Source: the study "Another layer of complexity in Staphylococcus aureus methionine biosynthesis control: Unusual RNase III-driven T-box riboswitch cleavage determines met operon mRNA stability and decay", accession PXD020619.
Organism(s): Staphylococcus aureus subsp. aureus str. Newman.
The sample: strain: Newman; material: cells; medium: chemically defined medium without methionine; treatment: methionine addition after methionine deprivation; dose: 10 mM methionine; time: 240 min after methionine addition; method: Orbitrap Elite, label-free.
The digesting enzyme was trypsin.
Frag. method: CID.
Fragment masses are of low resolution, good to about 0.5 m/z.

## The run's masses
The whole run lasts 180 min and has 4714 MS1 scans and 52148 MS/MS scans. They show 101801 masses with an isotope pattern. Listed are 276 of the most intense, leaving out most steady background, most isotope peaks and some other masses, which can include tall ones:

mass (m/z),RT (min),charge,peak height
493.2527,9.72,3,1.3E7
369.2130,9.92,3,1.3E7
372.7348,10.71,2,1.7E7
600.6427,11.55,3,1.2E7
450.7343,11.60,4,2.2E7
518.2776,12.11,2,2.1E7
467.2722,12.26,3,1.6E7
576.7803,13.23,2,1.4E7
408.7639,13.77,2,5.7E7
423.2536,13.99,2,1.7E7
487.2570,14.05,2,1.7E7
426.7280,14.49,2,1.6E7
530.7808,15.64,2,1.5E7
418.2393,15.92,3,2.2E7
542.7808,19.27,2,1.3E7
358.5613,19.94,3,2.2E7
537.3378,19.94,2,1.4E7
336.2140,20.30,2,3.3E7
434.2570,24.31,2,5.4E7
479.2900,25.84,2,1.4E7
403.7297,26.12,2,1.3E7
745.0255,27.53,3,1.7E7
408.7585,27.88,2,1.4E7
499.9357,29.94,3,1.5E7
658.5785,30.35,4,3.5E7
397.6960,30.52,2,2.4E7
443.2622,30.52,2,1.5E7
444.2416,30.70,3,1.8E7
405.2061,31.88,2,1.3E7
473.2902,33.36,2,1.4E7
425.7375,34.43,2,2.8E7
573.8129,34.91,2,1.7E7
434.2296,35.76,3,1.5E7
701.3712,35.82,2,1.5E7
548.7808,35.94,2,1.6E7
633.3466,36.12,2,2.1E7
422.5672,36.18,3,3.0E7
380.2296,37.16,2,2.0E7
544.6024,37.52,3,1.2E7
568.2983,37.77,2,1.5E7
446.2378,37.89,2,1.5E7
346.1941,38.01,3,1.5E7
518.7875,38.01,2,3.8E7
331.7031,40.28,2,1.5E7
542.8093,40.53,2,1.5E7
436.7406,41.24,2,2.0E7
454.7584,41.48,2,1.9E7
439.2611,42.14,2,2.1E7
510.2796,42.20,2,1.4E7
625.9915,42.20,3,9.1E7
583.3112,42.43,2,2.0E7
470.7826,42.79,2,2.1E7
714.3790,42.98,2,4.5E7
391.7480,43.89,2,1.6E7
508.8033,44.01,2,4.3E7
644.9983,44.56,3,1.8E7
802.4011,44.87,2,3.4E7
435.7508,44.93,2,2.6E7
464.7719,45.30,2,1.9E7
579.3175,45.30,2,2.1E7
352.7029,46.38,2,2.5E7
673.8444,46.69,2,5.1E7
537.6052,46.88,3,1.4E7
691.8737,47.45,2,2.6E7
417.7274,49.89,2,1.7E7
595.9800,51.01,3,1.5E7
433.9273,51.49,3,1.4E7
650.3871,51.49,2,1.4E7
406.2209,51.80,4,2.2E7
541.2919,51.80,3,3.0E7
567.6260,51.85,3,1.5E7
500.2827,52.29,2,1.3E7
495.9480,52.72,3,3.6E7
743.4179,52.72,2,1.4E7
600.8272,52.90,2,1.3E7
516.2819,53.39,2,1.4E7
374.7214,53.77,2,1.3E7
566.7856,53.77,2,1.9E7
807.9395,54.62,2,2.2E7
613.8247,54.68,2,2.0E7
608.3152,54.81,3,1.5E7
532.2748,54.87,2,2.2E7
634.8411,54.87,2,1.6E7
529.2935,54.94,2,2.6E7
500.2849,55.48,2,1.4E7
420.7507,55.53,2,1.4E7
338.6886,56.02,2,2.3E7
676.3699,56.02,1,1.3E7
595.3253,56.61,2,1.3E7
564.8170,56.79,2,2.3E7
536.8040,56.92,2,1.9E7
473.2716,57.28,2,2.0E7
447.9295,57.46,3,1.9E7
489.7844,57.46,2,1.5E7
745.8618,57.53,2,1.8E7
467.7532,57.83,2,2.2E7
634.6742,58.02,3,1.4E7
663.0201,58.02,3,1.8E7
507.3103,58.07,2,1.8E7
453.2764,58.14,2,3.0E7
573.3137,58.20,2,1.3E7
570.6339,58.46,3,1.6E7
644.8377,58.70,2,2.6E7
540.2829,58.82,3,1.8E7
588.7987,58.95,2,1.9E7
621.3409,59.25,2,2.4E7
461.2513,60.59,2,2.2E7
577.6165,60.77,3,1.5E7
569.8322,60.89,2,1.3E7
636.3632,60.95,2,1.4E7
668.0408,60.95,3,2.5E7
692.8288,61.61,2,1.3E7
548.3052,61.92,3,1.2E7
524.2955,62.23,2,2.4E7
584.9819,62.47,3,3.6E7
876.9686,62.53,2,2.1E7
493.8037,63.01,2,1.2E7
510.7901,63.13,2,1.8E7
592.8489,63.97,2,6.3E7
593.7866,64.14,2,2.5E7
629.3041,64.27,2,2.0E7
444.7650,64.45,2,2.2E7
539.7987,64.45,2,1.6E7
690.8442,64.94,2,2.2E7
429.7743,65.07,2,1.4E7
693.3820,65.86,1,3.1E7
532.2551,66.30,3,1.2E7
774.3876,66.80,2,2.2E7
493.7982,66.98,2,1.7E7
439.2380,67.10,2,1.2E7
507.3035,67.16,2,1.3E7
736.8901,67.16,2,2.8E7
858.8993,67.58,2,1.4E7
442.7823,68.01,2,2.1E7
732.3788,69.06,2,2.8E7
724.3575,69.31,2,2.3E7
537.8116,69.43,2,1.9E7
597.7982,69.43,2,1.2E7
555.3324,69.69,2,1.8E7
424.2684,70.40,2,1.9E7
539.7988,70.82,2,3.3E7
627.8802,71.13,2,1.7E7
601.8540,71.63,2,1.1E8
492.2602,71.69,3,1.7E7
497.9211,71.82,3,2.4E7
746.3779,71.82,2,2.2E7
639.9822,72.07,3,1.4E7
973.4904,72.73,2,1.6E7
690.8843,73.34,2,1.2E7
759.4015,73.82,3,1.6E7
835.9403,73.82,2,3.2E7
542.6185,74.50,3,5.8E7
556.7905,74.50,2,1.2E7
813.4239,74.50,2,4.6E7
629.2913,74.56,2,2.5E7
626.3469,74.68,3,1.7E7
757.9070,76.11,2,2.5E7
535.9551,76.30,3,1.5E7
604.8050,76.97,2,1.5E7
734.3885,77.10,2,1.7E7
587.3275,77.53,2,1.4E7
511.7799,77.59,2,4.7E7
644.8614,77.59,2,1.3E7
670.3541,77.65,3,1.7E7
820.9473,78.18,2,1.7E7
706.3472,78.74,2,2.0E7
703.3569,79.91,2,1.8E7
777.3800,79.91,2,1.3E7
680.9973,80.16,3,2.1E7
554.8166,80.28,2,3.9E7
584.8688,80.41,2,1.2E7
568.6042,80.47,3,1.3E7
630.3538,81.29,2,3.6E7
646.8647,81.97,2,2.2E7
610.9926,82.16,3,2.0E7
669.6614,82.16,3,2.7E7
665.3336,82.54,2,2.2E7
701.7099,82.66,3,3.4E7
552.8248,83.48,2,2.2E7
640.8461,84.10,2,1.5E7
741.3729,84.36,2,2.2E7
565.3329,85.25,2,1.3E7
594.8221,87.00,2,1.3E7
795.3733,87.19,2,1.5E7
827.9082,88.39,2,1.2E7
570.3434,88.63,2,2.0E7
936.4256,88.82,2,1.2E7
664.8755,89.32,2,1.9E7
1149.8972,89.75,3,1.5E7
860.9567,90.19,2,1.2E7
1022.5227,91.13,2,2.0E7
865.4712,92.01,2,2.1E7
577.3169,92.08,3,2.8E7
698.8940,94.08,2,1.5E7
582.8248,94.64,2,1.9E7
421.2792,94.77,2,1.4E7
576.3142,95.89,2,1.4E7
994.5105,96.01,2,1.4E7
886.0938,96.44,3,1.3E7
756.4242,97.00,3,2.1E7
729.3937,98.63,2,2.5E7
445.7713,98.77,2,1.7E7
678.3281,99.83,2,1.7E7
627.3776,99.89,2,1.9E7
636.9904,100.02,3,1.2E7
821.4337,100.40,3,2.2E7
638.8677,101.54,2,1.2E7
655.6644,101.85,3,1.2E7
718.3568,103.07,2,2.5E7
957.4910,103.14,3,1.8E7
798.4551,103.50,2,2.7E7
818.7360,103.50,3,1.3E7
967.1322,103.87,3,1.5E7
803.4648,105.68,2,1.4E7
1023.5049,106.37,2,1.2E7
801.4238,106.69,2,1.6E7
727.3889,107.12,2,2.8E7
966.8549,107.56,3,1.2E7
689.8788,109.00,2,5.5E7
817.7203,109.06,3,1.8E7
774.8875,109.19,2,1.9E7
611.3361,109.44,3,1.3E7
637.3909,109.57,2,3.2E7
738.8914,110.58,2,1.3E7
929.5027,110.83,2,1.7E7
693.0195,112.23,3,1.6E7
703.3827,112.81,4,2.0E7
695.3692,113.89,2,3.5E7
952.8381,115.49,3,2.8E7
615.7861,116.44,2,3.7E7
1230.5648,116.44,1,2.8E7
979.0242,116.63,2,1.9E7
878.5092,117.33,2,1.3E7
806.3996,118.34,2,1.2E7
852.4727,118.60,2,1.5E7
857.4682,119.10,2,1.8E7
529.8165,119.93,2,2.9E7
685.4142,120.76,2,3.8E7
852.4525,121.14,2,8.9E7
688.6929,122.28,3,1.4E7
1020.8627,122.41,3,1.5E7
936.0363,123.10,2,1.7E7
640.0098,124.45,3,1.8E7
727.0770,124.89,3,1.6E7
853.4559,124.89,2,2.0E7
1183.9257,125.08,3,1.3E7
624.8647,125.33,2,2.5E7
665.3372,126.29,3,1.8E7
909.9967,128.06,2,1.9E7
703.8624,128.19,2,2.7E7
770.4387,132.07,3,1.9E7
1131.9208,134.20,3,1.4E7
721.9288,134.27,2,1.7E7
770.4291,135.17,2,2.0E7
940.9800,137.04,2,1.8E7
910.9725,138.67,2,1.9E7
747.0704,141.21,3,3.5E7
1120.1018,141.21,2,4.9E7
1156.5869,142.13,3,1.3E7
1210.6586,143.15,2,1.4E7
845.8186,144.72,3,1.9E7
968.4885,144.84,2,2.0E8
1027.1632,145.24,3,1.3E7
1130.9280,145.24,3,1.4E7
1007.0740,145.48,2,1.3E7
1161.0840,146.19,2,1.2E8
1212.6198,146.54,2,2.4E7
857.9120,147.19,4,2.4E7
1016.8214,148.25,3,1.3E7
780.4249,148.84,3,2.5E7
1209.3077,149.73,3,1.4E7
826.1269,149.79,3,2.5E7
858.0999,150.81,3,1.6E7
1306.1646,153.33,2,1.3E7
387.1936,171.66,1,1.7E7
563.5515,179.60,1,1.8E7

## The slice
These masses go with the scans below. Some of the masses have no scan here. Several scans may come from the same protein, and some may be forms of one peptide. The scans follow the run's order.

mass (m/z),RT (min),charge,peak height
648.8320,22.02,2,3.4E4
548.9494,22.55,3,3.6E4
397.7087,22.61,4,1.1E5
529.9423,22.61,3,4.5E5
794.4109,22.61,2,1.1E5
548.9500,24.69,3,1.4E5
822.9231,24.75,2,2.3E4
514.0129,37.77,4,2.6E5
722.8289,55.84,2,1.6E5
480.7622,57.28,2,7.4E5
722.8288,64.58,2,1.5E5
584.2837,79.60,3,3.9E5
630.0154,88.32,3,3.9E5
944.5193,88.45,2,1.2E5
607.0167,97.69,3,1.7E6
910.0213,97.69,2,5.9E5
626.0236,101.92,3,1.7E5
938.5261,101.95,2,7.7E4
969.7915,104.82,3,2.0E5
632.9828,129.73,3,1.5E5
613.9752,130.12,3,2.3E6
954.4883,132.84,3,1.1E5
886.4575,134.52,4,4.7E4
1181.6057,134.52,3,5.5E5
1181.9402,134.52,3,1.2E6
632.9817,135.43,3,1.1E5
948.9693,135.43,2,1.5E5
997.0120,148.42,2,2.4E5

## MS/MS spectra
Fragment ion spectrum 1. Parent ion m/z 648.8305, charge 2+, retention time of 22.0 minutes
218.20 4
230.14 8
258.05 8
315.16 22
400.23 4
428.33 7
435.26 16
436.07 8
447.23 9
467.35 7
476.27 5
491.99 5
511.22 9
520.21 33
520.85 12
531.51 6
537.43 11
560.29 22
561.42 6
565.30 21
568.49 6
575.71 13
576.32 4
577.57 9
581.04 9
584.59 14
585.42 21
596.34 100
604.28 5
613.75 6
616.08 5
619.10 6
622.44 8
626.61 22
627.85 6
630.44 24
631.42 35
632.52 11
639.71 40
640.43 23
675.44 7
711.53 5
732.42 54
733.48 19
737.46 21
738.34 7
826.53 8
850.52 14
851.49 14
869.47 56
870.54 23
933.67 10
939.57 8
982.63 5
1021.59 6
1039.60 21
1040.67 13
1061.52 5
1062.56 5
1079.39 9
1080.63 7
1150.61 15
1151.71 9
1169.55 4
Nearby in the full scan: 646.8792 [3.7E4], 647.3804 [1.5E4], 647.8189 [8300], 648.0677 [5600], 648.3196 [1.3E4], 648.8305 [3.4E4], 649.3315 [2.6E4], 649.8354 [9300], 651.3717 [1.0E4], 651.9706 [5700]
Putative IDs:
- (+57.02)-AEGLHGDITQAK [70%]
Peak annotations: 218.20 -> y2; 447.23 -> y4; 560.29 -> y5; 675.44 -> y6; 732.42 -> y7; 869.47 -> y8; 435.26 -> y8^2+; 982.63 -> y9; 491.99 -> y9^2+; 1039.60 -> y10; 520.21 -> y10^2+; 258.05 -> b2; 315.16 -> b3; 428.33 -> b4; 565.30 -> b5; 622.44 -> b6; 737.46 -> b7; 850.52 -> b8; 476.27 -> b9^2+; 1079.39 -> b10; 1150.61 -> b11; 1021.59 -> y10-H2O; 604.28 -> b6-H2O; 1061.52 -> b10-H2O; 230.14 -> a2; 400.23 -> a4; 639.71 -> precursor-H2O^2+; 561.42 -> y5 M+1; 733.48 -> y7 M+1; 738.34 -> b7 M+1; 870.54 -> y8 M+1; 1040.67 -> y10 M+1; 1151.71 -> b11 M+1

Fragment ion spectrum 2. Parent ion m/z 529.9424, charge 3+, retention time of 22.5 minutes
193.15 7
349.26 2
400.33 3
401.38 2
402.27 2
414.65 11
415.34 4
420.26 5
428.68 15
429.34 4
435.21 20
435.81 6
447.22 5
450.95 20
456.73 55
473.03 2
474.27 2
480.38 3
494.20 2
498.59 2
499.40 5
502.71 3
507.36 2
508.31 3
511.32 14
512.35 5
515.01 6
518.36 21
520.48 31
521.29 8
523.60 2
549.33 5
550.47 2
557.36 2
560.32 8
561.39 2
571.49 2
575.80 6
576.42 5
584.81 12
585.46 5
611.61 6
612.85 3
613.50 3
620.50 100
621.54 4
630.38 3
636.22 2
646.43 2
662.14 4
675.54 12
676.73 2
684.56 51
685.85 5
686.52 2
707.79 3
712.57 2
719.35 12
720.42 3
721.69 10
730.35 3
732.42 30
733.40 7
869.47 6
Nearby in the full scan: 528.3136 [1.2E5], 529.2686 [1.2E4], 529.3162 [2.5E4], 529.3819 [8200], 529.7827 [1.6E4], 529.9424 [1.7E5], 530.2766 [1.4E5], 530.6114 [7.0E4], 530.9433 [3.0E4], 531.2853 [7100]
Putative IDs:
- GYKAEGLHGDITQAK [99%]
Peak annotations: 447.22 -> y4; 560.32 -> y5; 732.42 -> y7; 869.47 -> y8; 435.21 -> y8^2+; 520.48 -> y10^2+; 584.81 -> y11^2+; 620.50 -> y12^2+; 684.56 -> y13^2+; 456.73 -> y13^3+; 349.26 -> b3; 420.26 -> b4; 549.33 -> b5; 719.35 -> b7; 428.68 -> b8^2+; 685.85 -> b13^2+; 721.69 -> b14^2+; 402.27 -> b4-H2O; 193.15 -> a2; 450.95 -> y13-H2O^3+ or y13-NH3^3+; 511.32 -> y10-H2O^2+ or y14^3+; 675.54 -> y13-H2O^2+ or y6; 561.39 -> y5 M+1; 720.42 -> b7 M+1; 733.40 -> y7 M+1

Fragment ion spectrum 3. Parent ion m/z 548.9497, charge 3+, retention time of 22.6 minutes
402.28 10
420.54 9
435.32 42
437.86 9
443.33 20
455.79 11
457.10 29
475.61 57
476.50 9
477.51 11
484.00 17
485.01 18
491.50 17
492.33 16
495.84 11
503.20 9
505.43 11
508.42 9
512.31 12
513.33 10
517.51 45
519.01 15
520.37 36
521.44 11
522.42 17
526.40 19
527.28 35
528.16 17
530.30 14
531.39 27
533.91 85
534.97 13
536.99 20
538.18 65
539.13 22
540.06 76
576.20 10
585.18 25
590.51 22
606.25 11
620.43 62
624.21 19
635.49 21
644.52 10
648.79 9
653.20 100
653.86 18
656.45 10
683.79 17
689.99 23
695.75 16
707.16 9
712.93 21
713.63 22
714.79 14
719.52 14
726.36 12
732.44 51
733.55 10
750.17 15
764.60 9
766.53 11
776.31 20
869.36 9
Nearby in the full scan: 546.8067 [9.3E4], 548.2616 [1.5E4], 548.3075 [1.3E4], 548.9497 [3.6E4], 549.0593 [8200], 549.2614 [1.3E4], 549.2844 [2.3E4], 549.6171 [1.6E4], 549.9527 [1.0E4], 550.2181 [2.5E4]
Putative IDs:
- GYK(+57.02)AEGLHGDITQAK [45%]
- GYKAE(+57.02)GLHGDITQAK [15%]
- (+57.02)-GYKAEGLHGDITQAK [10%]
The peaks do not settle the modification site.
Peak annotations, assuming the first: 732.44 -> y7; 869.36 -> y8; 435.32 -> y8^2+; 520.37 -> y10^2+; 620.43 -> y12^2+; 712.93 -> y13^2+; 475.61 -> y13^3+; 606.25 -> b5; 776.31 -> b7; 733.55 -> y7 M+1

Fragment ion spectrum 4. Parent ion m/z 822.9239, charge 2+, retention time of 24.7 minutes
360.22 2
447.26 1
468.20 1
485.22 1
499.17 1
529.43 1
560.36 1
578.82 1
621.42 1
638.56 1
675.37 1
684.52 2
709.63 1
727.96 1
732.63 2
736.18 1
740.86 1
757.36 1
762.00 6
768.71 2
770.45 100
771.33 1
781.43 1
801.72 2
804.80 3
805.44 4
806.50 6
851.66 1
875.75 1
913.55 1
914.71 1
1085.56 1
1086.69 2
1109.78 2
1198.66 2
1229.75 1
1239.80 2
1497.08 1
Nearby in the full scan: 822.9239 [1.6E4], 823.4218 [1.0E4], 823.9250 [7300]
Putative IDs:
- (+57.02)-GYKAEGLHGDITQAK [35%]
Peak annotations: 732.63 -> y7; 1239.80 -> y12; 684.52 -> y13^2+

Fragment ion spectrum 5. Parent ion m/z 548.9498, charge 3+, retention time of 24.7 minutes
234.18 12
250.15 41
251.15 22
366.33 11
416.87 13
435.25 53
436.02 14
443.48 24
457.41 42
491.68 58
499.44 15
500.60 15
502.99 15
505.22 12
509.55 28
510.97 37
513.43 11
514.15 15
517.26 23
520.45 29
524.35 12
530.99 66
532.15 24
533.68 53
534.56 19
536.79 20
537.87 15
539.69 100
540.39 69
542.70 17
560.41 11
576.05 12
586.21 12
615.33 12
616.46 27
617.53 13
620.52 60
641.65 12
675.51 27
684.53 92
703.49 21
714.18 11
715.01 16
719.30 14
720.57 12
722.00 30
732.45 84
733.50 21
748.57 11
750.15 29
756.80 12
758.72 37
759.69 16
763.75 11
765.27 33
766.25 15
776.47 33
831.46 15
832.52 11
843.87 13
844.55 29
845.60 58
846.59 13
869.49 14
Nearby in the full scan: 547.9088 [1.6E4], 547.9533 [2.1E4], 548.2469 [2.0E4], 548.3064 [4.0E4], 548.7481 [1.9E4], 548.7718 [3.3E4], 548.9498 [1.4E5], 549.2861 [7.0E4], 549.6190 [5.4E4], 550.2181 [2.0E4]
Relative to scan 2, the neutral mass is about 57.02 Da heavier. Recurring here: scan 2's y5, y7, y8, y8^2+, y10^2+, y12^2+ and y13^2+. Moved by the same mass, divided by the ion's charge: scan 2's b7 to 776.47, b8^2+ to 457.41, b14^2+ to 750.15.
Putative IDs:
- (+57.02)-GYKAEGLHGDITQAK [70%]
- GYK(+57.02)AEGLHGDITQAK [5%]
The peaks do not settle the modification site.
Peak annotations, assuming the first: 560.41 -> y5; 675.51 -> y6; 732.45 -> y7; 869.49 -> y8; 435.25 -> y8^2+; 491.68 -> y9^2+; 520.45 -> y10^2+; 620.52 -> y12^2+; 684.53 -> y13^2+; 776.47 -> b7; 457.41 -> b8^2+; 750.15 -> b14^2+; 250.15 -> a2; 733.50 -> y7 M+1

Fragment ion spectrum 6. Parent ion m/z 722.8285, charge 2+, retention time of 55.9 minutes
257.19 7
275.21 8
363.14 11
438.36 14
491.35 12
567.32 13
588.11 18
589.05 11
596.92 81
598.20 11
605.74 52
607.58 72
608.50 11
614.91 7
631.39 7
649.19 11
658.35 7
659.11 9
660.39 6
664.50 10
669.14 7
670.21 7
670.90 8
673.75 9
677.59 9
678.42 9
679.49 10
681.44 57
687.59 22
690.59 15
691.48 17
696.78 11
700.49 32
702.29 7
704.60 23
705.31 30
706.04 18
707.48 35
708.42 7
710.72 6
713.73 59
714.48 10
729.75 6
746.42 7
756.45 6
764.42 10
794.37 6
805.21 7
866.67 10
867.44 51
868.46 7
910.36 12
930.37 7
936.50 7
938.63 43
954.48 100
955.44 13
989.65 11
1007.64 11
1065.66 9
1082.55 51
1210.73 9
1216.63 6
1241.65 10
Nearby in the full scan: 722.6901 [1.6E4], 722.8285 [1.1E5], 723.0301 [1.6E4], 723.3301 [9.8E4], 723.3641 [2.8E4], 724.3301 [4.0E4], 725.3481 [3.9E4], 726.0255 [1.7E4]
Putative IDs: unknown

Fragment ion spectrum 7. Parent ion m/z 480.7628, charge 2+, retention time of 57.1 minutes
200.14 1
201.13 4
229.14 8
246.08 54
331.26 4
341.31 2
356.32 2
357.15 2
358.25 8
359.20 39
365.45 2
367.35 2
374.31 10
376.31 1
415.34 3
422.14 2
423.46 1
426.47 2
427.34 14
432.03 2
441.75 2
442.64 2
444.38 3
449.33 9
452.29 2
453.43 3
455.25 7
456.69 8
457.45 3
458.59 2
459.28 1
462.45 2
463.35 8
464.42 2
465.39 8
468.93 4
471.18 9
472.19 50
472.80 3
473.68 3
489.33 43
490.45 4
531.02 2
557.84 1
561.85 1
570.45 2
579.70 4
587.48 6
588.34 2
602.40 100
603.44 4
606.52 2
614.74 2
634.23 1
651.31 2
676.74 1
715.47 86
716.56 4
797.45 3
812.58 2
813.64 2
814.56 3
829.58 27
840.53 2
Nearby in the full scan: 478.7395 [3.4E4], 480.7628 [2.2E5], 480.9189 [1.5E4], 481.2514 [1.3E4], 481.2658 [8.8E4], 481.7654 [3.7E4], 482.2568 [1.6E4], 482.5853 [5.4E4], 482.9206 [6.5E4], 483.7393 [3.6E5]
Putative IDs:
- MNIIDQVK [90%]
Peak annotations: 374.31 -> y3; 489.33 -> y4; 602.40 -> y5; 715.47 -> y6; 358.25 -> y6^2+; 829.58 -> y7; 415.34 -> y7^2+; 359.20 -> b3; 587.48 -> b5; 814.56 -> b7; 356.32 -> y3-H2O; 455.25 -> b4-NH3; 570.45 -> b5-NH3; 797.45 -> b7-NH3; 331.26 -> a3; 246.08 -> b2 or y2; 490.45 -> y4 M+1; 588.34 -> b5 M+1; 603.44 -> y5 M+1; 716.56 -> y6 M+1

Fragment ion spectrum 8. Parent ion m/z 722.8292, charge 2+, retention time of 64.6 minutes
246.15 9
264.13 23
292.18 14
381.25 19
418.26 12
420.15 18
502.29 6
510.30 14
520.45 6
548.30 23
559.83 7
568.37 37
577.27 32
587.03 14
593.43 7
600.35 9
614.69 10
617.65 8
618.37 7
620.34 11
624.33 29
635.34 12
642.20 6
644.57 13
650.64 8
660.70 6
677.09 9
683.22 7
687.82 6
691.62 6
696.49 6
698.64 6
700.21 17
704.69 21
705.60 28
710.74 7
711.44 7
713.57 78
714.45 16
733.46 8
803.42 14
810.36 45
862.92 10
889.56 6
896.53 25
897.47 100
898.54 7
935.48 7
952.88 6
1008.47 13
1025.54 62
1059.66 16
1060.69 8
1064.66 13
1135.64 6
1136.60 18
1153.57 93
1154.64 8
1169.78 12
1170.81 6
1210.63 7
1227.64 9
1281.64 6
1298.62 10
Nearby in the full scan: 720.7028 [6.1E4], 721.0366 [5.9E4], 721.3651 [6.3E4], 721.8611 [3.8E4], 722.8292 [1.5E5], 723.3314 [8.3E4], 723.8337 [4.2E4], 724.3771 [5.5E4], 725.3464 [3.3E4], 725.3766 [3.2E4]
Putative IDs:
- (+57.02)-SFQQSWNEYAK [80%]
Peak annotations: 381.25 -> y3; 510.30 -> y4; 624.33 -> y5; 810.36 -> y6; 897.47 -> y7; 1025.54 -> y8; 1153.57 -> y9; 577.27 -> y9^2+; 292.18 -> b2; 420.15 -> b3; 548.30 -> b4; 635.34 -> b5; 935.48 -> b7; 1227.64 -> b9; 1298.62 -> b10; 1008.47 -> y8-NH3; 1135.64 -> y9-H2O; 1136.60 -> y9-NH3; 568.37 -> y9-H2O^2+; 618.37 -> b5-NH3; 803.42 -> b6-H2O; 1210.63 -> b9-NH3; 1281.64 -> b10-NH3; 264.13 -> a2; 713.57 -> precursor-H2O^2+; 898.54 -> y7 M+1; 1154.64 -> y9 M+1

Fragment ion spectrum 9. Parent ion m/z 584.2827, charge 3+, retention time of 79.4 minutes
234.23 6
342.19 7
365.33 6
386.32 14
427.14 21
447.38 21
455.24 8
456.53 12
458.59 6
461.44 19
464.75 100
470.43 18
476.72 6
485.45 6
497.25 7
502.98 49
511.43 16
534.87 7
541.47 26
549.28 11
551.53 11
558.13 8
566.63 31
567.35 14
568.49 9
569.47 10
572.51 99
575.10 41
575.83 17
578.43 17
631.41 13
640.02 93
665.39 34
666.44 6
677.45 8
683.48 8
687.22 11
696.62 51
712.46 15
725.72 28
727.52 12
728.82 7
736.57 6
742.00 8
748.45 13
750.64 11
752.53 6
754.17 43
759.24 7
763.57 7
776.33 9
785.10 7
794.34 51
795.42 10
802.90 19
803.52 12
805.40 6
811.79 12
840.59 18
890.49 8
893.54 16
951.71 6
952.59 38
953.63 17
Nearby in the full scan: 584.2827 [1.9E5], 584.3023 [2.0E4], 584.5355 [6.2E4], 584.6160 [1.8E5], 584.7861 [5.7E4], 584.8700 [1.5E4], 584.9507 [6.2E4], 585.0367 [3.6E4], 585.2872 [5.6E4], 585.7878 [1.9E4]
Putative IDs:
- EDDIKEKVENWMSK [99%]
Peak annotations: 234.23 -> y2; 365.33 -> y3; 551.53 -> y4; 665.39 -> y5; 794.34 -> y6; 893.54 -> y7; 447.38 -> y7^2+; 511.43 -> y8^2+; 575.83 -> y9^2+; 640.02 -> y10^2+; 427.14 -> y10^3+; 696.62 -> y11^2+; 464.75 -> y11^3+; 754.17 -> y12^2+; 811.79 -> y13^2+; 541.47 -> y13^3+; 776.33 -> y6-H2O; 342.19 -> b3-H2O; 455.24 -> b4-H2O; 712.46 -> b6-H2O; 470.43 -> b8-H2O^2+; 534.87 -> b9-H2O^2+; 750.64 -> b12-H2O^2+; 578.43 -> precursor-H2O^3+; 666.44 -> y5 M+1; 795.42 -> y6 M+1

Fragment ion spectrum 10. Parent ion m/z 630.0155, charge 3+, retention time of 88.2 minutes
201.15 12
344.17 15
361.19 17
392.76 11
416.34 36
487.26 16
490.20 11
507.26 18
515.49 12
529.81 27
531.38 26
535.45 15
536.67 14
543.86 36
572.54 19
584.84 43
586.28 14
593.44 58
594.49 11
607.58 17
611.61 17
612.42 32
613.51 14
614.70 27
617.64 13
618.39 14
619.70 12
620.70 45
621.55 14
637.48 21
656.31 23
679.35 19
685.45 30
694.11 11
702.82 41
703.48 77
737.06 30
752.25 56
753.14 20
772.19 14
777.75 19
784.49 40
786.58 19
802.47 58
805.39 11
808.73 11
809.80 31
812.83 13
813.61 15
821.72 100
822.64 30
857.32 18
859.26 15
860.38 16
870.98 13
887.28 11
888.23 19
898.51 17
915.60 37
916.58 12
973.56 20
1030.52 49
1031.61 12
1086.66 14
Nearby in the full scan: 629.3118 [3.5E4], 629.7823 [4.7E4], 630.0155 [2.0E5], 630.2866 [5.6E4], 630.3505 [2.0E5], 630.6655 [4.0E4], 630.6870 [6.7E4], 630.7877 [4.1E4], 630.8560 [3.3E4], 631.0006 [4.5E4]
Putative IDs:
- FKNDQINILVATDVAAR [99%]
Peak annotations: 416.34 -> y4; 531.38 -> y5; 703.48 -> y7; 802.47 -> y8; 915.60 -> y9; 870.98 -> y16^2+; 973.56 -> b8; 1086.66 -> b9; 543.86 -> b9^2+; 593.44 -> b10^2+; 679.35 -> b12^2+; 737.06 -> b13^2+; 786.58 -> b14^2+; 685.45 -> y7-H2O; 487.26 -> b4-H2O or b8^2+; 916.58 -> y9 M+1

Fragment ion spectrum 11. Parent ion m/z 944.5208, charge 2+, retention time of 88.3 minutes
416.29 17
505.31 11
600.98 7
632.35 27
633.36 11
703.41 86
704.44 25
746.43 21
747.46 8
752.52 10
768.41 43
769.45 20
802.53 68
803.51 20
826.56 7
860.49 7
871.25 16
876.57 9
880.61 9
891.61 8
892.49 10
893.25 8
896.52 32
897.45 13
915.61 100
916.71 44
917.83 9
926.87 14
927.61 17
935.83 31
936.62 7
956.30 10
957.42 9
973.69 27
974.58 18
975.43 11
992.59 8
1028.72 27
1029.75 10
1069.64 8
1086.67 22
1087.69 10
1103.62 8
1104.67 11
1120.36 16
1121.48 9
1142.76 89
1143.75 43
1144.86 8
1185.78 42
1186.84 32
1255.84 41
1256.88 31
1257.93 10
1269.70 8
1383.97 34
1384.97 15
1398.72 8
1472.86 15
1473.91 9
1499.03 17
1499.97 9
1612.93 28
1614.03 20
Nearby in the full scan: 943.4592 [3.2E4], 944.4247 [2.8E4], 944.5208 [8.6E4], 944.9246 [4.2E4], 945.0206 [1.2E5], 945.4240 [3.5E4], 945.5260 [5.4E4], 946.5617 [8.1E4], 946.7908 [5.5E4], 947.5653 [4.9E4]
Same neutral mass as scan 10, in a different charge state and at about the same time. The peaks in common include scan 10's b8, b9, y4, y7, y8, y9 and y16^2+.
Putative IDs:
- FKNDQINILVATDVAAR [99%]
Peak annotations: 416.29 -> y4; 632.35 -> y6; 703.41 -> y7; 802.53 -> y8; 915.61 -> y9; 1028.72 -> y10; 1142.76 -> y11; 1255.84 -> y12; 1383.97 -> y13; 1499.03 -> y14; 1612.93 -> y15; 871.25 -> y16^2+; 505.31 -> b4; 633.36 -> b5; 746.43 -> b6; 860.49 -> b7; 973.69 -> b8; 1086.67 -> b9; 1185.78 -> b10; 1472.86 -> b13; 1069.64 -> b9-NH3; 935.83 -> precursor-H2O^2+; 704.44 -> y7 M+1; 747.46 -> b6 M+1; 803.51 -> y8 M+1; 916.71 -> y9 M+1; 974.58 -> b8 M+1; 1029.75 -> y10 M+1; 1087.69 -> b9 M+1; 1143.75 -> y11 M+1; 1186.84 -> b10 M+1; 1384.97 -> y13 M+1; 1473.91 -> b13 M+1; 1499.97 -> y14 M+1; 1614.03 -> y15 M+1

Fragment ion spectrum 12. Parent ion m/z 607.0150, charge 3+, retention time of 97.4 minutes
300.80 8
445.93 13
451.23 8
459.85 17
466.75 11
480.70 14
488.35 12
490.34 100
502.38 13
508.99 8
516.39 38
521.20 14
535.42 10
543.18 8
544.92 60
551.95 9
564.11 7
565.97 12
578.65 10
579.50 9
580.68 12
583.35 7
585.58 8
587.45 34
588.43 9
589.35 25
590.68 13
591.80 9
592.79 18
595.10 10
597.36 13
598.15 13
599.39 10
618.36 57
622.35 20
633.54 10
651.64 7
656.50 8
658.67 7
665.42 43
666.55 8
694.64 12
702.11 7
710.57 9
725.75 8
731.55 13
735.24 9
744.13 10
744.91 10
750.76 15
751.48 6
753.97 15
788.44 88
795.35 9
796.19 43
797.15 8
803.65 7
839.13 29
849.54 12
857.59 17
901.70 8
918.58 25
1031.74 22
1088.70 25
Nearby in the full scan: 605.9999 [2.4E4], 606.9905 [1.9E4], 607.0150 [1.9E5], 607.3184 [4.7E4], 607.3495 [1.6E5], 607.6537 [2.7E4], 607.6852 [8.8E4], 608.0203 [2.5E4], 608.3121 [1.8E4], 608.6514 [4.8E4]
Putative IDs:
- AAAVQIHNLLGIQPFAR [99%]
Peak annotations: 490.34 -> y4; 618.36 -> y5; 731.55 -> y6; 788.44 -> y7; 901.70 -> y8; 633.54 -> y11^2+; 753.97 -> y13^2+; 803.65 -> y14^2+; 839.13 -> y15^2+; 583.35 -> y16^3+; 918.58 -> b9; 459.85 -> b9^2+; 1031.74 -> b10; 516.39 -> b10^2+; 1088.70 -> b11; 544.92 -> b11^2+; 665.42 -> b13^2+; 656.50 -> b13-H2O^2+

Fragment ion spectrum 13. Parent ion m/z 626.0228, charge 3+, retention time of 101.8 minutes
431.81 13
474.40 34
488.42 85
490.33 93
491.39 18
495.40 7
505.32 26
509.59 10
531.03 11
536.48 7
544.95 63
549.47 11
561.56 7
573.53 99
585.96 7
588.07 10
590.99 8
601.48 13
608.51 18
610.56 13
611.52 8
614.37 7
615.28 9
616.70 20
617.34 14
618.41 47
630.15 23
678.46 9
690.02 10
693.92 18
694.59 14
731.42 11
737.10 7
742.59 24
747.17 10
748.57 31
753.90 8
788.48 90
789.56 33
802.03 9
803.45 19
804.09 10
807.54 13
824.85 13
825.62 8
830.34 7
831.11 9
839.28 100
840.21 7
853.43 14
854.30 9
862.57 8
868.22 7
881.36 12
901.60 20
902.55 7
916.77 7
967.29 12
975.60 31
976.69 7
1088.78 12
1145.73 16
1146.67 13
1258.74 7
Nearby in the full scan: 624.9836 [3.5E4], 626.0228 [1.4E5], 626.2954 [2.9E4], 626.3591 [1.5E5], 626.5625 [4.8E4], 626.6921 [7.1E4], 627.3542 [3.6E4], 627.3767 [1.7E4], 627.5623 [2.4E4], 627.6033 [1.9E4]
Relative to scan 12, this peptide measures about 57.02 Da heavier. Recurring here: that scan's y4, y5, y7, y8, y13^2+, y14^2+ and y15^2+. Shifted by that mass, divided by the ion's charge: that scan's b9 to 975.60, b9^2+ to 488.42, b10 to 1088.78, b10^2+ to 544.95, b11 to 1145.73.
Putative IDs:
- (+57.02)-AAAVQIHNLLGIQPFAR [55%]
Peak annotations: 490.33 -> y4; 618.41 -> y5; 788.48 -> y7; 901.60 -> y8; 690.02 -> y12^2+; 753.90 -> y13^2+; 803.45 -> y14^2+; 839.28 -> y15^2+; 748.57 -> b7; 862.57 -> b8; 431.81 -> b8^2+; 975.60 -> b9; 488.42 -> b9^2+; 1088.78 -> b10; 544.95 -> b10^2+; 1145.73 -> b11; 573.53 -> b11^2+; 1258.74 -> b12; 630.15 -> b12^2+; 693.92 -> b13^2+; 742.59 -> b14^2+; 731.42 -> y6 or b7-NH3; 491.39 -> y4 M+1; 789.56 -> y7 M+1; 902.55 -> y8 M+1; 976.69 -> b9 M+1; 1146.67 -> b11 M+1

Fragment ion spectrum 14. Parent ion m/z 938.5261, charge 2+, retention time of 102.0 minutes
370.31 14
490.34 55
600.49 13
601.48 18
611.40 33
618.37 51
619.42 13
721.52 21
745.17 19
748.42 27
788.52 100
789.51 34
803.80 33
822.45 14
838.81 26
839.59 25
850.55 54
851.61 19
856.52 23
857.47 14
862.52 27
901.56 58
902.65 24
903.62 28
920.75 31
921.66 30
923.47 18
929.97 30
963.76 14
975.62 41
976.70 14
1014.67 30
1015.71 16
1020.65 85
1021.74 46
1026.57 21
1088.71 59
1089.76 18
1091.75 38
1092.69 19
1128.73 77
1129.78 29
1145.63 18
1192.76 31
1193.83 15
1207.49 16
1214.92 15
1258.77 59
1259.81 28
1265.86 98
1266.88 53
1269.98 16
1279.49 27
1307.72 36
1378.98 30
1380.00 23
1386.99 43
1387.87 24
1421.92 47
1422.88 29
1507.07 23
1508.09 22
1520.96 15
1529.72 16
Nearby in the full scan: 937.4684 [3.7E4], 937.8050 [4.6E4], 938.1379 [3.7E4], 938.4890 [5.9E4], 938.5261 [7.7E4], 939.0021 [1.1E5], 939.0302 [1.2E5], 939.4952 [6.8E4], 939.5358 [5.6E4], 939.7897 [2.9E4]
Putative IDs:
- (+57.02)-AAAVQIHNLLGIQPFAR [30%]
Peak annotations: 490.34 -> y4; 618.37 -> y5; 788.52 -> y7; 901.56 -> y8; 1014.67 -> y9; 1128.73 -> y10; 1265.86 -> y11; 1378.98 -> y12; 1507.07 -> y13; 803.80 -> y14^2+; 370.31 -> b4; 611.40 -> b6; 748.42 -> b7; 862.52 -> b8; 975.62 -> b9; 1088.71 -> b10; 1145.63 -> b11; 1258.77 -> b12; 1386.99 -> b13; 600.49 -> y5-H2O; 601.48 -> y5-NH3; 619.42 -> y5 M+1; 789.51 -> y7 M+1; 902.65 -> y8 M+1; 976.70 -> b9 M+1; 1015.71 -> y9 M+1; 1089.76 -> b10 M+1; 1129.78 -> y10 M+1; 1259.81 -> b12 M+1; 1266.88 -> y11 M+1; 1380.00 -> y12 M+1; 1387.87 -> b13 M+1; 1508.09 -> y13 M+1

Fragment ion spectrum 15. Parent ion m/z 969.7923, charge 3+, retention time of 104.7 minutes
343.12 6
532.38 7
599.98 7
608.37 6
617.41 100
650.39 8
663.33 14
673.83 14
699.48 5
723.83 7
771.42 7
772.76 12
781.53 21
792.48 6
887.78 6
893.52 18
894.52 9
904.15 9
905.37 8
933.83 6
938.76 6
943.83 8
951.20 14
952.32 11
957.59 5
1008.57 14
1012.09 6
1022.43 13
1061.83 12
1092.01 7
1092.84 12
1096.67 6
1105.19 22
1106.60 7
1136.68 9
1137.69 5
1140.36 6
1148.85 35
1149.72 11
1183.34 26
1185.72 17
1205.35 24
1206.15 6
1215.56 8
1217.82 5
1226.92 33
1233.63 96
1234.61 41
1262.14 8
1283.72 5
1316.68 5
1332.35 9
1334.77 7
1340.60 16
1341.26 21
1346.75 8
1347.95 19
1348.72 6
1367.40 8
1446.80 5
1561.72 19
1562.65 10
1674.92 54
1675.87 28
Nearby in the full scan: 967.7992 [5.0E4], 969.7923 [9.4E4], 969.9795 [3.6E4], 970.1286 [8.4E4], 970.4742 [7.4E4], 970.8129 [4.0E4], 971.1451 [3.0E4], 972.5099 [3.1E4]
Putative IDs:
- (+57.02)-GLDISGVSHVYNFDIPQDTESYTHR [70%]
Peak annotations: 663.33 -> y5; 792.48 -> y6; 893.52 -> y7; 1008.57 -> y8; 1136.68 -> y9; 1233.63 -> y10; 617.41 -> y10^2+; 1346.75 -> y11; 673.83 -> y11^2+; 943.83 -> y15^2+; 1061.83 -> y17^2+; 1105.19 -> y18^2+; 1183.34 -> y20^2+; 1226.92 -> y21^2+; 1340.60 -> y23^2+; 343.12 -> b3; 699.48 -> b7; 1022.43 -> b10; 1185.72 -> b11; 650.39 -> b12^2+; 1446.80 -> b13; 723.83 -> b13^2+; 1561.72 -> b14; 781.53 -> b14^2+; 1674.92 -> b15; 1367.40 -> b24^2+; 1215.56 -> y10-H2O; 1217.82 -> y21-H2O^2+; 894.52 -> y7 M+1; 1137.69 -> y9 M+1; 1234.61 -> y10 M+1; 1562.65 -> b14 M+1; 1675.87 -> b15 M+1

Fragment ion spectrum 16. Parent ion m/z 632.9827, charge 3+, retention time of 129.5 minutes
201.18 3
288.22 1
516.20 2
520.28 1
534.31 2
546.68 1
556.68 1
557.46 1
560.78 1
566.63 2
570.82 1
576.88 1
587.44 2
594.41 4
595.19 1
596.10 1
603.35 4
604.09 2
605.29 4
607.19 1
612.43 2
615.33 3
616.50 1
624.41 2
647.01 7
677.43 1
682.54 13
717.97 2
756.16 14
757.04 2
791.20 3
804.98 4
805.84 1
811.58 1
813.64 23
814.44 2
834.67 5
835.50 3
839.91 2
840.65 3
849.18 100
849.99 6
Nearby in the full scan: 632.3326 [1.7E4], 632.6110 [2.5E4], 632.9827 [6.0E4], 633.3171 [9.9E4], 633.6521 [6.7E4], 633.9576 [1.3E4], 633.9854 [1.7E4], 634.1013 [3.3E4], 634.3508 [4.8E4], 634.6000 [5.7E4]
Putative IDs:
- SLADFASLC(+57.02)FH(+57.02)VPFTK [35%]
Peak annotations: 603.35 -> y9^2+; 647.01 -> y10^2+; 682.54 -> y11^2+; 756.16 -> y12^2+; 813.64 -> y13^2+; 849.18 -> y14^2+; 566.63 -> y14^3+; 201.18 -> b2; 605.29 -> b6; 594.41 -> y9-H2O^2+

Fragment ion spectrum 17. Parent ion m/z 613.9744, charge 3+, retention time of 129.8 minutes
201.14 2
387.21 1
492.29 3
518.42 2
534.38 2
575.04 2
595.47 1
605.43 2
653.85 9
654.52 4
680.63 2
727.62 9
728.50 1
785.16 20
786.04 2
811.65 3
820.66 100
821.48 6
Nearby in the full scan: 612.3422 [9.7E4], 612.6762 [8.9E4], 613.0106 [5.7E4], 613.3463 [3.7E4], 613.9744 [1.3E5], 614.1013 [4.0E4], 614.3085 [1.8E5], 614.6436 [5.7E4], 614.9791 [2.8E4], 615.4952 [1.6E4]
Putative IDs:
- SLADFASLC(+57.02)FHVPFTK [99%]
Peak annotations: 492.29 -> y4; 518.42 -> y8^2+; 653.85 -> y11^2+; 727.62 -> y12^2+; 785.16 -> y13^2+; 820.66 -> y14^2+; 201.14 -> b2; 387.21 -> b4; 811.65 -> y14-H2O^2+

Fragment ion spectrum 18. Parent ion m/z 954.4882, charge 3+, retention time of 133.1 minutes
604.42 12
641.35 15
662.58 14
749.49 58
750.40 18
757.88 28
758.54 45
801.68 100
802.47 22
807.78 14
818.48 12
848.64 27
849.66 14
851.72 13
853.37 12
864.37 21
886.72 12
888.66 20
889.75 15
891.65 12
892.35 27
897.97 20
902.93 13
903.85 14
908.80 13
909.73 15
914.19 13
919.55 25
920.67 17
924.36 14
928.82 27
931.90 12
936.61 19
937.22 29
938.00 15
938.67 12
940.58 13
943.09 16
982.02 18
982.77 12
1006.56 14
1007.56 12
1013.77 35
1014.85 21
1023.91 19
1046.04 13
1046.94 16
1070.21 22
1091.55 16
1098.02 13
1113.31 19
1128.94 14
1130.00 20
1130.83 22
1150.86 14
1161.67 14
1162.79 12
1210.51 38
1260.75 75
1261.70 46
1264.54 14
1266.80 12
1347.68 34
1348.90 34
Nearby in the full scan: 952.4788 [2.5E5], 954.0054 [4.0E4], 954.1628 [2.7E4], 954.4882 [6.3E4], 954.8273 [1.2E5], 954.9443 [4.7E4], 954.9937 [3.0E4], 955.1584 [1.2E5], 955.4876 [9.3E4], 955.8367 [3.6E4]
Putative IDs:
- FLIGIGQTEMAVSPVNQDIVSMGANAAK [80%]
Peak annotations: 662.58 -> y7; 749.49 -> y8; 848.64 -> y9; 757.88 -> y15^2+; 801.68 -> y16^2+; 886.72 -> y18^2+; 1161.67 -> b11; 1260.75 -> b12; 1347.68 -> b13; 750.40 -> y8 M+1; 849.66 -> y9 M+1; 1162.79 -> b11 M+1; 1261.70 -> b12 M+1

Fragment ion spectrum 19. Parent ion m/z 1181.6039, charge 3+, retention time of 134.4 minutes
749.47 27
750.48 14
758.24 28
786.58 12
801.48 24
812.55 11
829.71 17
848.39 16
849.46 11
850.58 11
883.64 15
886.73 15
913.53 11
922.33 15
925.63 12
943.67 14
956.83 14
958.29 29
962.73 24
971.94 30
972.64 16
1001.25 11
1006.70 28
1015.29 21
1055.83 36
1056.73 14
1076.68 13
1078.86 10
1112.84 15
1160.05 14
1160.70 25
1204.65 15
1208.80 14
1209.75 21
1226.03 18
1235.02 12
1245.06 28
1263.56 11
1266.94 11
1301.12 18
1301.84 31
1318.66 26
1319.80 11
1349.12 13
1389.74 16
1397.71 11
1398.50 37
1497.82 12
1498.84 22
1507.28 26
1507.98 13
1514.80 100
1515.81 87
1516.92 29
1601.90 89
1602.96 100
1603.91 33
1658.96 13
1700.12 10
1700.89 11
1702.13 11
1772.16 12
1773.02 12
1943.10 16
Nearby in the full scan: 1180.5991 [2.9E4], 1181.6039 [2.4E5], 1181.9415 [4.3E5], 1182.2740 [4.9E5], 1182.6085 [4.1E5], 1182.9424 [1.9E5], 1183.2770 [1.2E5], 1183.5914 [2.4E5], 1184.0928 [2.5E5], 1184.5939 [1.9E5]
Putative IDs:
- QVDPNKFLIGIGQTEMAVSPVNQDIVSMGANAAK [90%]
Peak annotations: 749.47 -> y8; 848.39 -> y9; 1076.68 -> y11; 1204.65 -> y12; 1318.66 -> y13; 1514.80 -> y15; 758.24 -> y15^2+; 1601.90 -> y16; 1160.05 -> y23^2+; 1245.06 -> y25^2+; 1301.12 -> y26^2+; 829.71 -> b7; 1055.83 -> b9; 1112.84 -> b10; 922.33 -> b17^2+; 971.94 -> b18^2+; 1015.29 -> b19^2+; 1397.71 -> b26^2+; 925.63 -> b8-NH3; 1208.80 -> b11-NH3; 962.73 -> b18-H2O^2+; 801.48 -> y16^2+ or a7; 886.73 -> y18^2+ or b16^2+; 1497.82 -> y15-NH3 or b28-H2O^2+; 1772.16 -> y18 or b16; 750.48 -> y8 M+1; 1056.73 -> b9 M+1; 1319.80 -> y13 M+1; 1515.81 -> y15 M+1; 1602.96 -> y16 M+1

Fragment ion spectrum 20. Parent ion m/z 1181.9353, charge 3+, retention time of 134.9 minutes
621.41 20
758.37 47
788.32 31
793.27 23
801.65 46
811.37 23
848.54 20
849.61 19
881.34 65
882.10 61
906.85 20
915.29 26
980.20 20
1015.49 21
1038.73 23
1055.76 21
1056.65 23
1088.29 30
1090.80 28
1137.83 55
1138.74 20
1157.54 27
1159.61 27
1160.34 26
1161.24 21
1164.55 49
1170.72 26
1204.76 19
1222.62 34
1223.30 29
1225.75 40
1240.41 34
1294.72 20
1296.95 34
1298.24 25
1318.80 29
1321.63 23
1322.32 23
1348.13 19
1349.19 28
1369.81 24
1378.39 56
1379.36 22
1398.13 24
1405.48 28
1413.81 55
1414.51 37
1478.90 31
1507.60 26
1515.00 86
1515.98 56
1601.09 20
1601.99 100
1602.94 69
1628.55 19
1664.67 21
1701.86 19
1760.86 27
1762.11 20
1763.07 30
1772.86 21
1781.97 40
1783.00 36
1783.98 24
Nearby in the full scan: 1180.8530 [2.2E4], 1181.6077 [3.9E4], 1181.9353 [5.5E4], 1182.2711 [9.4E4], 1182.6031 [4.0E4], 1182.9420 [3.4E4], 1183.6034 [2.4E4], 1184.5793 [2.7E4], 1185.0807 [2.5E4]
Putative IDs:
- Q(+0.98)VDPNKFLIGIGQTEMAVSPVNQDIVSMGANAAK [30%]
- QVDPNKFLIGIGQTEMAVSPVN(+0.98)QDIVSMGANAAK [20%]
- QVDPN(+0.98)KFLIGIGQTEMAVSPVNQDIVSMGANAAK [15%]
- QVDPNKFLIGIGQ(+0.98)TEMAVSPVNQDIVSMGANAAK [5%]
The peaks do not settle the modification site.
Peak annotations, assuming the first: 848.54 -> y9; 1204.76 -> y12; 1318.80 -> y13; 1515.00 -> y15; 758.37 -> y15^2+; 1601.99 -> y16; 801.65 -> y16^2+; 1159.61 -> y23^2+; 1601.09 -> y31^2+; 1056.65 -> b9; 1772.86 -> b16; 1015.49 -> b19^2+; 1170.72 -> b22^2+; 1507.60 -> b28^2+; 1628.55 -> b31^2+; 1038.73 -> b9-H2O; 1225.75 -> b23-H2O^2+; 1515.98 -> y15 M+1; 1602.94 -> y16 M+1

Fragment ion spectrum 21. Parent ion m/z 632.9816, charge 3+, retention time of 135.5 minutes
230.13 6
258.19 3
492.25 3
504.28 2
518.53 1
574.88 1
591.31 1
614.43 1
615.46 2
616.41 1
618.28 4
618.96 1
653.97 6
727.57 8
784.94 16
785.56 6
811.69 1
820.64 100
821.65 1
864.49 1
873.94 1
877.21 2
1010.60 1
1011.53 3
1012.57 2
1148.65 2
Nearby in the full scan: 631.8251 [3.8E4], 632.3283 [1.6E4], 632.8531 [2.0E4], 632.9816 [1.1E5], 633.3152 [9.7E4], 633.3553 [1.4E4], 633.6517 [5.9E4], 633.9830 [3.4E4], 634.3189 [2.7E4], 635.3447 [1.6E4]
Against scan 17, the neutral mass is about 57.02 Da heavier. Shared peaks include that scan's y4, y12^2+, y13^2+ and y14^2+. Shifted by that mass: that scan's b2 to 258.19.
Putative IDs:
- (+57.02)-SLADFASLC(+57.02)FHVPFTK [80%]
Peak annotations: 492.25 -> y4; 1148.65 -> y9; 618.28 -> y10^2+; 727.57 -> y12^2+; 784.94 -> y13^2+; 820.64 -> y14^2+; 258.19 -> b2

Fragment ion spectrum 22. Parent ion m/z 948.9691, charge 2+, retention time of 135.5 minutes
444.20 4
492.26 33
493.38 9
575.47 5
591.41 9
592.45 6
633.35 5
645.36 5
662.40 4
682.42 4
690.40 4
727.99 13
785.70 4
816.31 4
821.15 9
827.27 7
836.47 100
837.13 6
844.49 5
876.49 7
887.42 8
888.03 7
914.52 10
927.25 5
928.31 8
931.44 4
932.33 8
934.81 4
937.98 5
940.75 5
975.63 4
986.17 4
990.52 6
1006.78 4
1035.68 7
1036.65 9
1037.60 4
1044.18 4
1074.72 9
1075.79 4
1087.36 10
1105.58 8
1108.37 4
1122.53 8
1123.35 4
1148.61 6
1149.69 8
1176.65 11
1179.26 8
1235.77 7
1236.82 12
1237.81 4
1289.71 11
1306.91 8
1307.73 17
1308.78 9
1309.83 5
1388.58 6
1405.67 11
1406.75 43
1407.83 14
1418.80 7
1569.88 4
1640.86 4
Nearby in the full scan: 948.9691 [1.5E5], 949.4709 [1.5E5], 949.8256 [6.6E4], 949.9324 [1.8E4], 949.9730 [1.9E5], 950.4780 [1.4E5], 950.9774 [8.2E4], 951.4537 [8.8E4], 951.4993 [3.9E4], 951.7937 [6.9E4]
Putative IDs:
- (+57.02)-SLADFASLC(+57.02)FHVPFTK [70%]
- SLAD(+57.02)FASLC(+57.02)FHVPFTK [10%]
The peaks do not settle the modification site.
Peak annotations, assuming the first: 492.26 -> y4; 1035.68 -> y8; 1148.61 -> y9; 1235.77 -> y10; 444.20 -> b4; 662.40 -> b6; 1405.67 -> b12; 1289.71 -> y11-NH3; 844.49 -> b8-H2O; 591.41 -> y5 or b5; 493.38 -> y4 M+1

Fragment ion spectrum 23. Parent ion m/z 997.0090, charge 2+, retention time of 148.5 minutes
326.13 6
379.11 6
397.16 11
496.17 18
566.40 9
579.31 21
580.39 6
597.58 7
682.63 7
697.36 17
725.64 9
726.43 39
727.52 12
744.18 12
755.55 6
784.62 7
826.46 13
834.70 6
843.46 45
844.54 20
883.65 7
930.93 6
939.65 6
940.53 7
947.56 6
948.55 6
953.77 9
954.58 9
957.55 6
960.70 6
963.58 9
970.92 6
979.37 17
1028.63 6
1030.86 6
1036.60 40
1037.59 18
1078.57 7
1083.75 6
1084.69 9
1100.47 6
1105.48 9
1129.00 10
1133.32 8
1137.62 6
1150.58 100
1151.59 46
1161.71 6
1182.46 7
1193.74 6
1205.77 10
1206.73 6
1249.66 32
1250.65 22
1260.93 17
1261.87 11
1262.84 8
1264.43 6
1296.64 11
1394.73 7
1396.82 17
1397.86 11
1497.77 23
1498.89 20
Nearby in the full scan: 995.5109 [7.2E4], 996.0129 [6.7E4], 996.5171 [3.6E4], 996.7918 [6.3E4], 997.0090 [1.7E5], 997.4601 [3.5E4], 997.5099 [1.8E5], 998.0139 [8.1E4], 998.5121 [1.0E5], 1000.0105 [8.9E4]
Putative IDs:
- (+26.02)-EGIAVTFVNPIEMDYIR [85%]
Peak annotations: 566.40 -> y4; 697.36 -> y5; 826.46 -> y6; 1036.60 -> y8; 1150.58 -> y9; 1249.66 -> y10; 1396.82 -> y11; 1497.77 -> y12; 834.70 -> y14^2+; 326.13 -> b3; 397.16 -> b4; 496.17 -> b5; 597.58 -> b6; 744.18 -> b7; 843.46 -> b8; 957.55 -> b9; 1296.64 -> b12; 379.11 -> b4-H2O; 579.31 -> b6-H2O; 726.43 -> b7-H2O; 940.53 -> b9-NH3; 580.39 -> b6-H2O M+1; 727.52 -> b7-H2O M+1; 844.54 -> b8 M+1; 1151.59 -> y9 M+1; 1250.65 -> y10 M+1; 1397.86 -> y11 M+1; 1498.89 -> y12 M+1

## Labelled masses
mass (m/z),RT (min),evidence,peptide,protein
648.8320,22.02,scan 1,(+57.02)-AEGLHGDITQAK (uncertain),"cshA, if the peptide is right"
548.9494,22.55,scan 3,GYK(+57.02)AEGLHGDITQAK (only a guess),"cshA, if the peptide is right"
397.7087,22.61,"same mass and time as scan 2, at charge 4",GYKAEGLHGDITQAK,cshA
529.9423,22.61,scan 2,GYKAEGLHGDITQAK,cshA
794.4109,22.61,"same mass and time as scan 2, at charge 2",GYKAEGLHGDITQAK,cshA
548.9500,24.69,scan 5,(+57.02)-GYKAEGLHGDITQAK (uncertain),"cshA, if the peptide is right"
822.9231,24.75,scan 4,(+57.02)-GYKAEGLHGDITQAK (only a guess),"cshA, if the peptide is right"
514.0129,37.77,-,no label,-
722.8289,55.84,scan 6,no label,-
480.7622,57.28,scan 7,MNIIDQVK,-
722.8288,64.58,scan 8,(+57.02)-SFQQSWNEYAK (uncertain),"mvaS, if the peptide is right"
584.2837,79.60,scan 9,EDDIKEKVENWMSK,cshA
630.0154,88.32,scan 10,FKNDQINILVATDVAAR,cshA
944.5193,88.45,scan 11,FKNDQINILVATDVAAR,cshA
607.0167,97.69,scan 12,AAAVQIHNLLGIQPFAR,mvaS
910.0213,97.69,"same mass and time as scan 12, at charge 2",AAAVQIHNLLGIQPFAR,mvaS
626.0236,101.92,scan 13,(+57.02)-AAAVQIHNLLGIQPFAR (uncertain),"mvaS, if the peptide is right"
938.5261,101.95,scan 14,(+57.02)-AAAVQIHNLLGIQPFAR (only a guess),"mvaS, if the peptide is right"
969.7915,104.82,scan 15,(+57.02)-GLDISGVSHVYNFDIPQDTESYTHR (uncertain),"cshA, if the peptide is right"
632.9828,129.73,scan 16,SLADFASLC(+57.02)FH(+57.02)VPFTK (only a guess),"mvaS, if the peptide is right"
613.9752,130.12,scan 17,SLADFASLC(+57.02)FHVPFTK,mvaS
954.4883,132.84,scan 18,FLIGIGQTEMAVSPVNQDIVSMGANAAK (uncertain),"mvaS, if the peptide is right"
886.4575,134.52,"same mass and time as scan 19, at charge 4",QVDPNKFLIGIGQTEMAVSPVNQDIVSMGANAAK,mvaS
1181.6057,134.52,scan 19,QVDPNKFLIGIGQTEMAVSPVNQDIVSMGANAAK,mvaS
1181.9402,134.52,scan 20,Q(+0.98)VDPNKFLIGIGQTEMAVSPVNQDIVSMGANAAK (only a guess),"mvaS, if the peptide is right"
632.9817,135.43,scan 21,(+57.02)-SLADFASLC(+57.02)FHVPFTK (uncertain),"mvaS, if the peptide is right"
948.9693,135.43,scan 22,(+57.02)-SLADFASLC(+57.02)FHVPFTK (uncertain),"mvaS, if the peptide is right"
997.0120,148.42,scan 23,(+26.02)-EGIAVTFVNPIEMDYIR,cshA

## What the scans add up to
- Scans 2, 9, 10, 11 and 23: 4 peptides of DEAD-box ATP-dependent RNA helicase CshA (cshA, Q99SH6). These scans cover residues 264-278, 286-302, 337-353 and 379-392 of its 506 residues. Scans 1, 3, 4, 5 and 15 may belong here too.
- Scans 12, 17 and 19: 3 peptides of 3-hydroxy-3-methylglutaryl coenzyme A synthase (mvaS, A0A0H3KAI2). These scans cover residues 27-60, 87-103 and 223-238 of its 388 residues. Scans 8, 13, 14, 16, 18, 20, 21 and 22 may belong here too.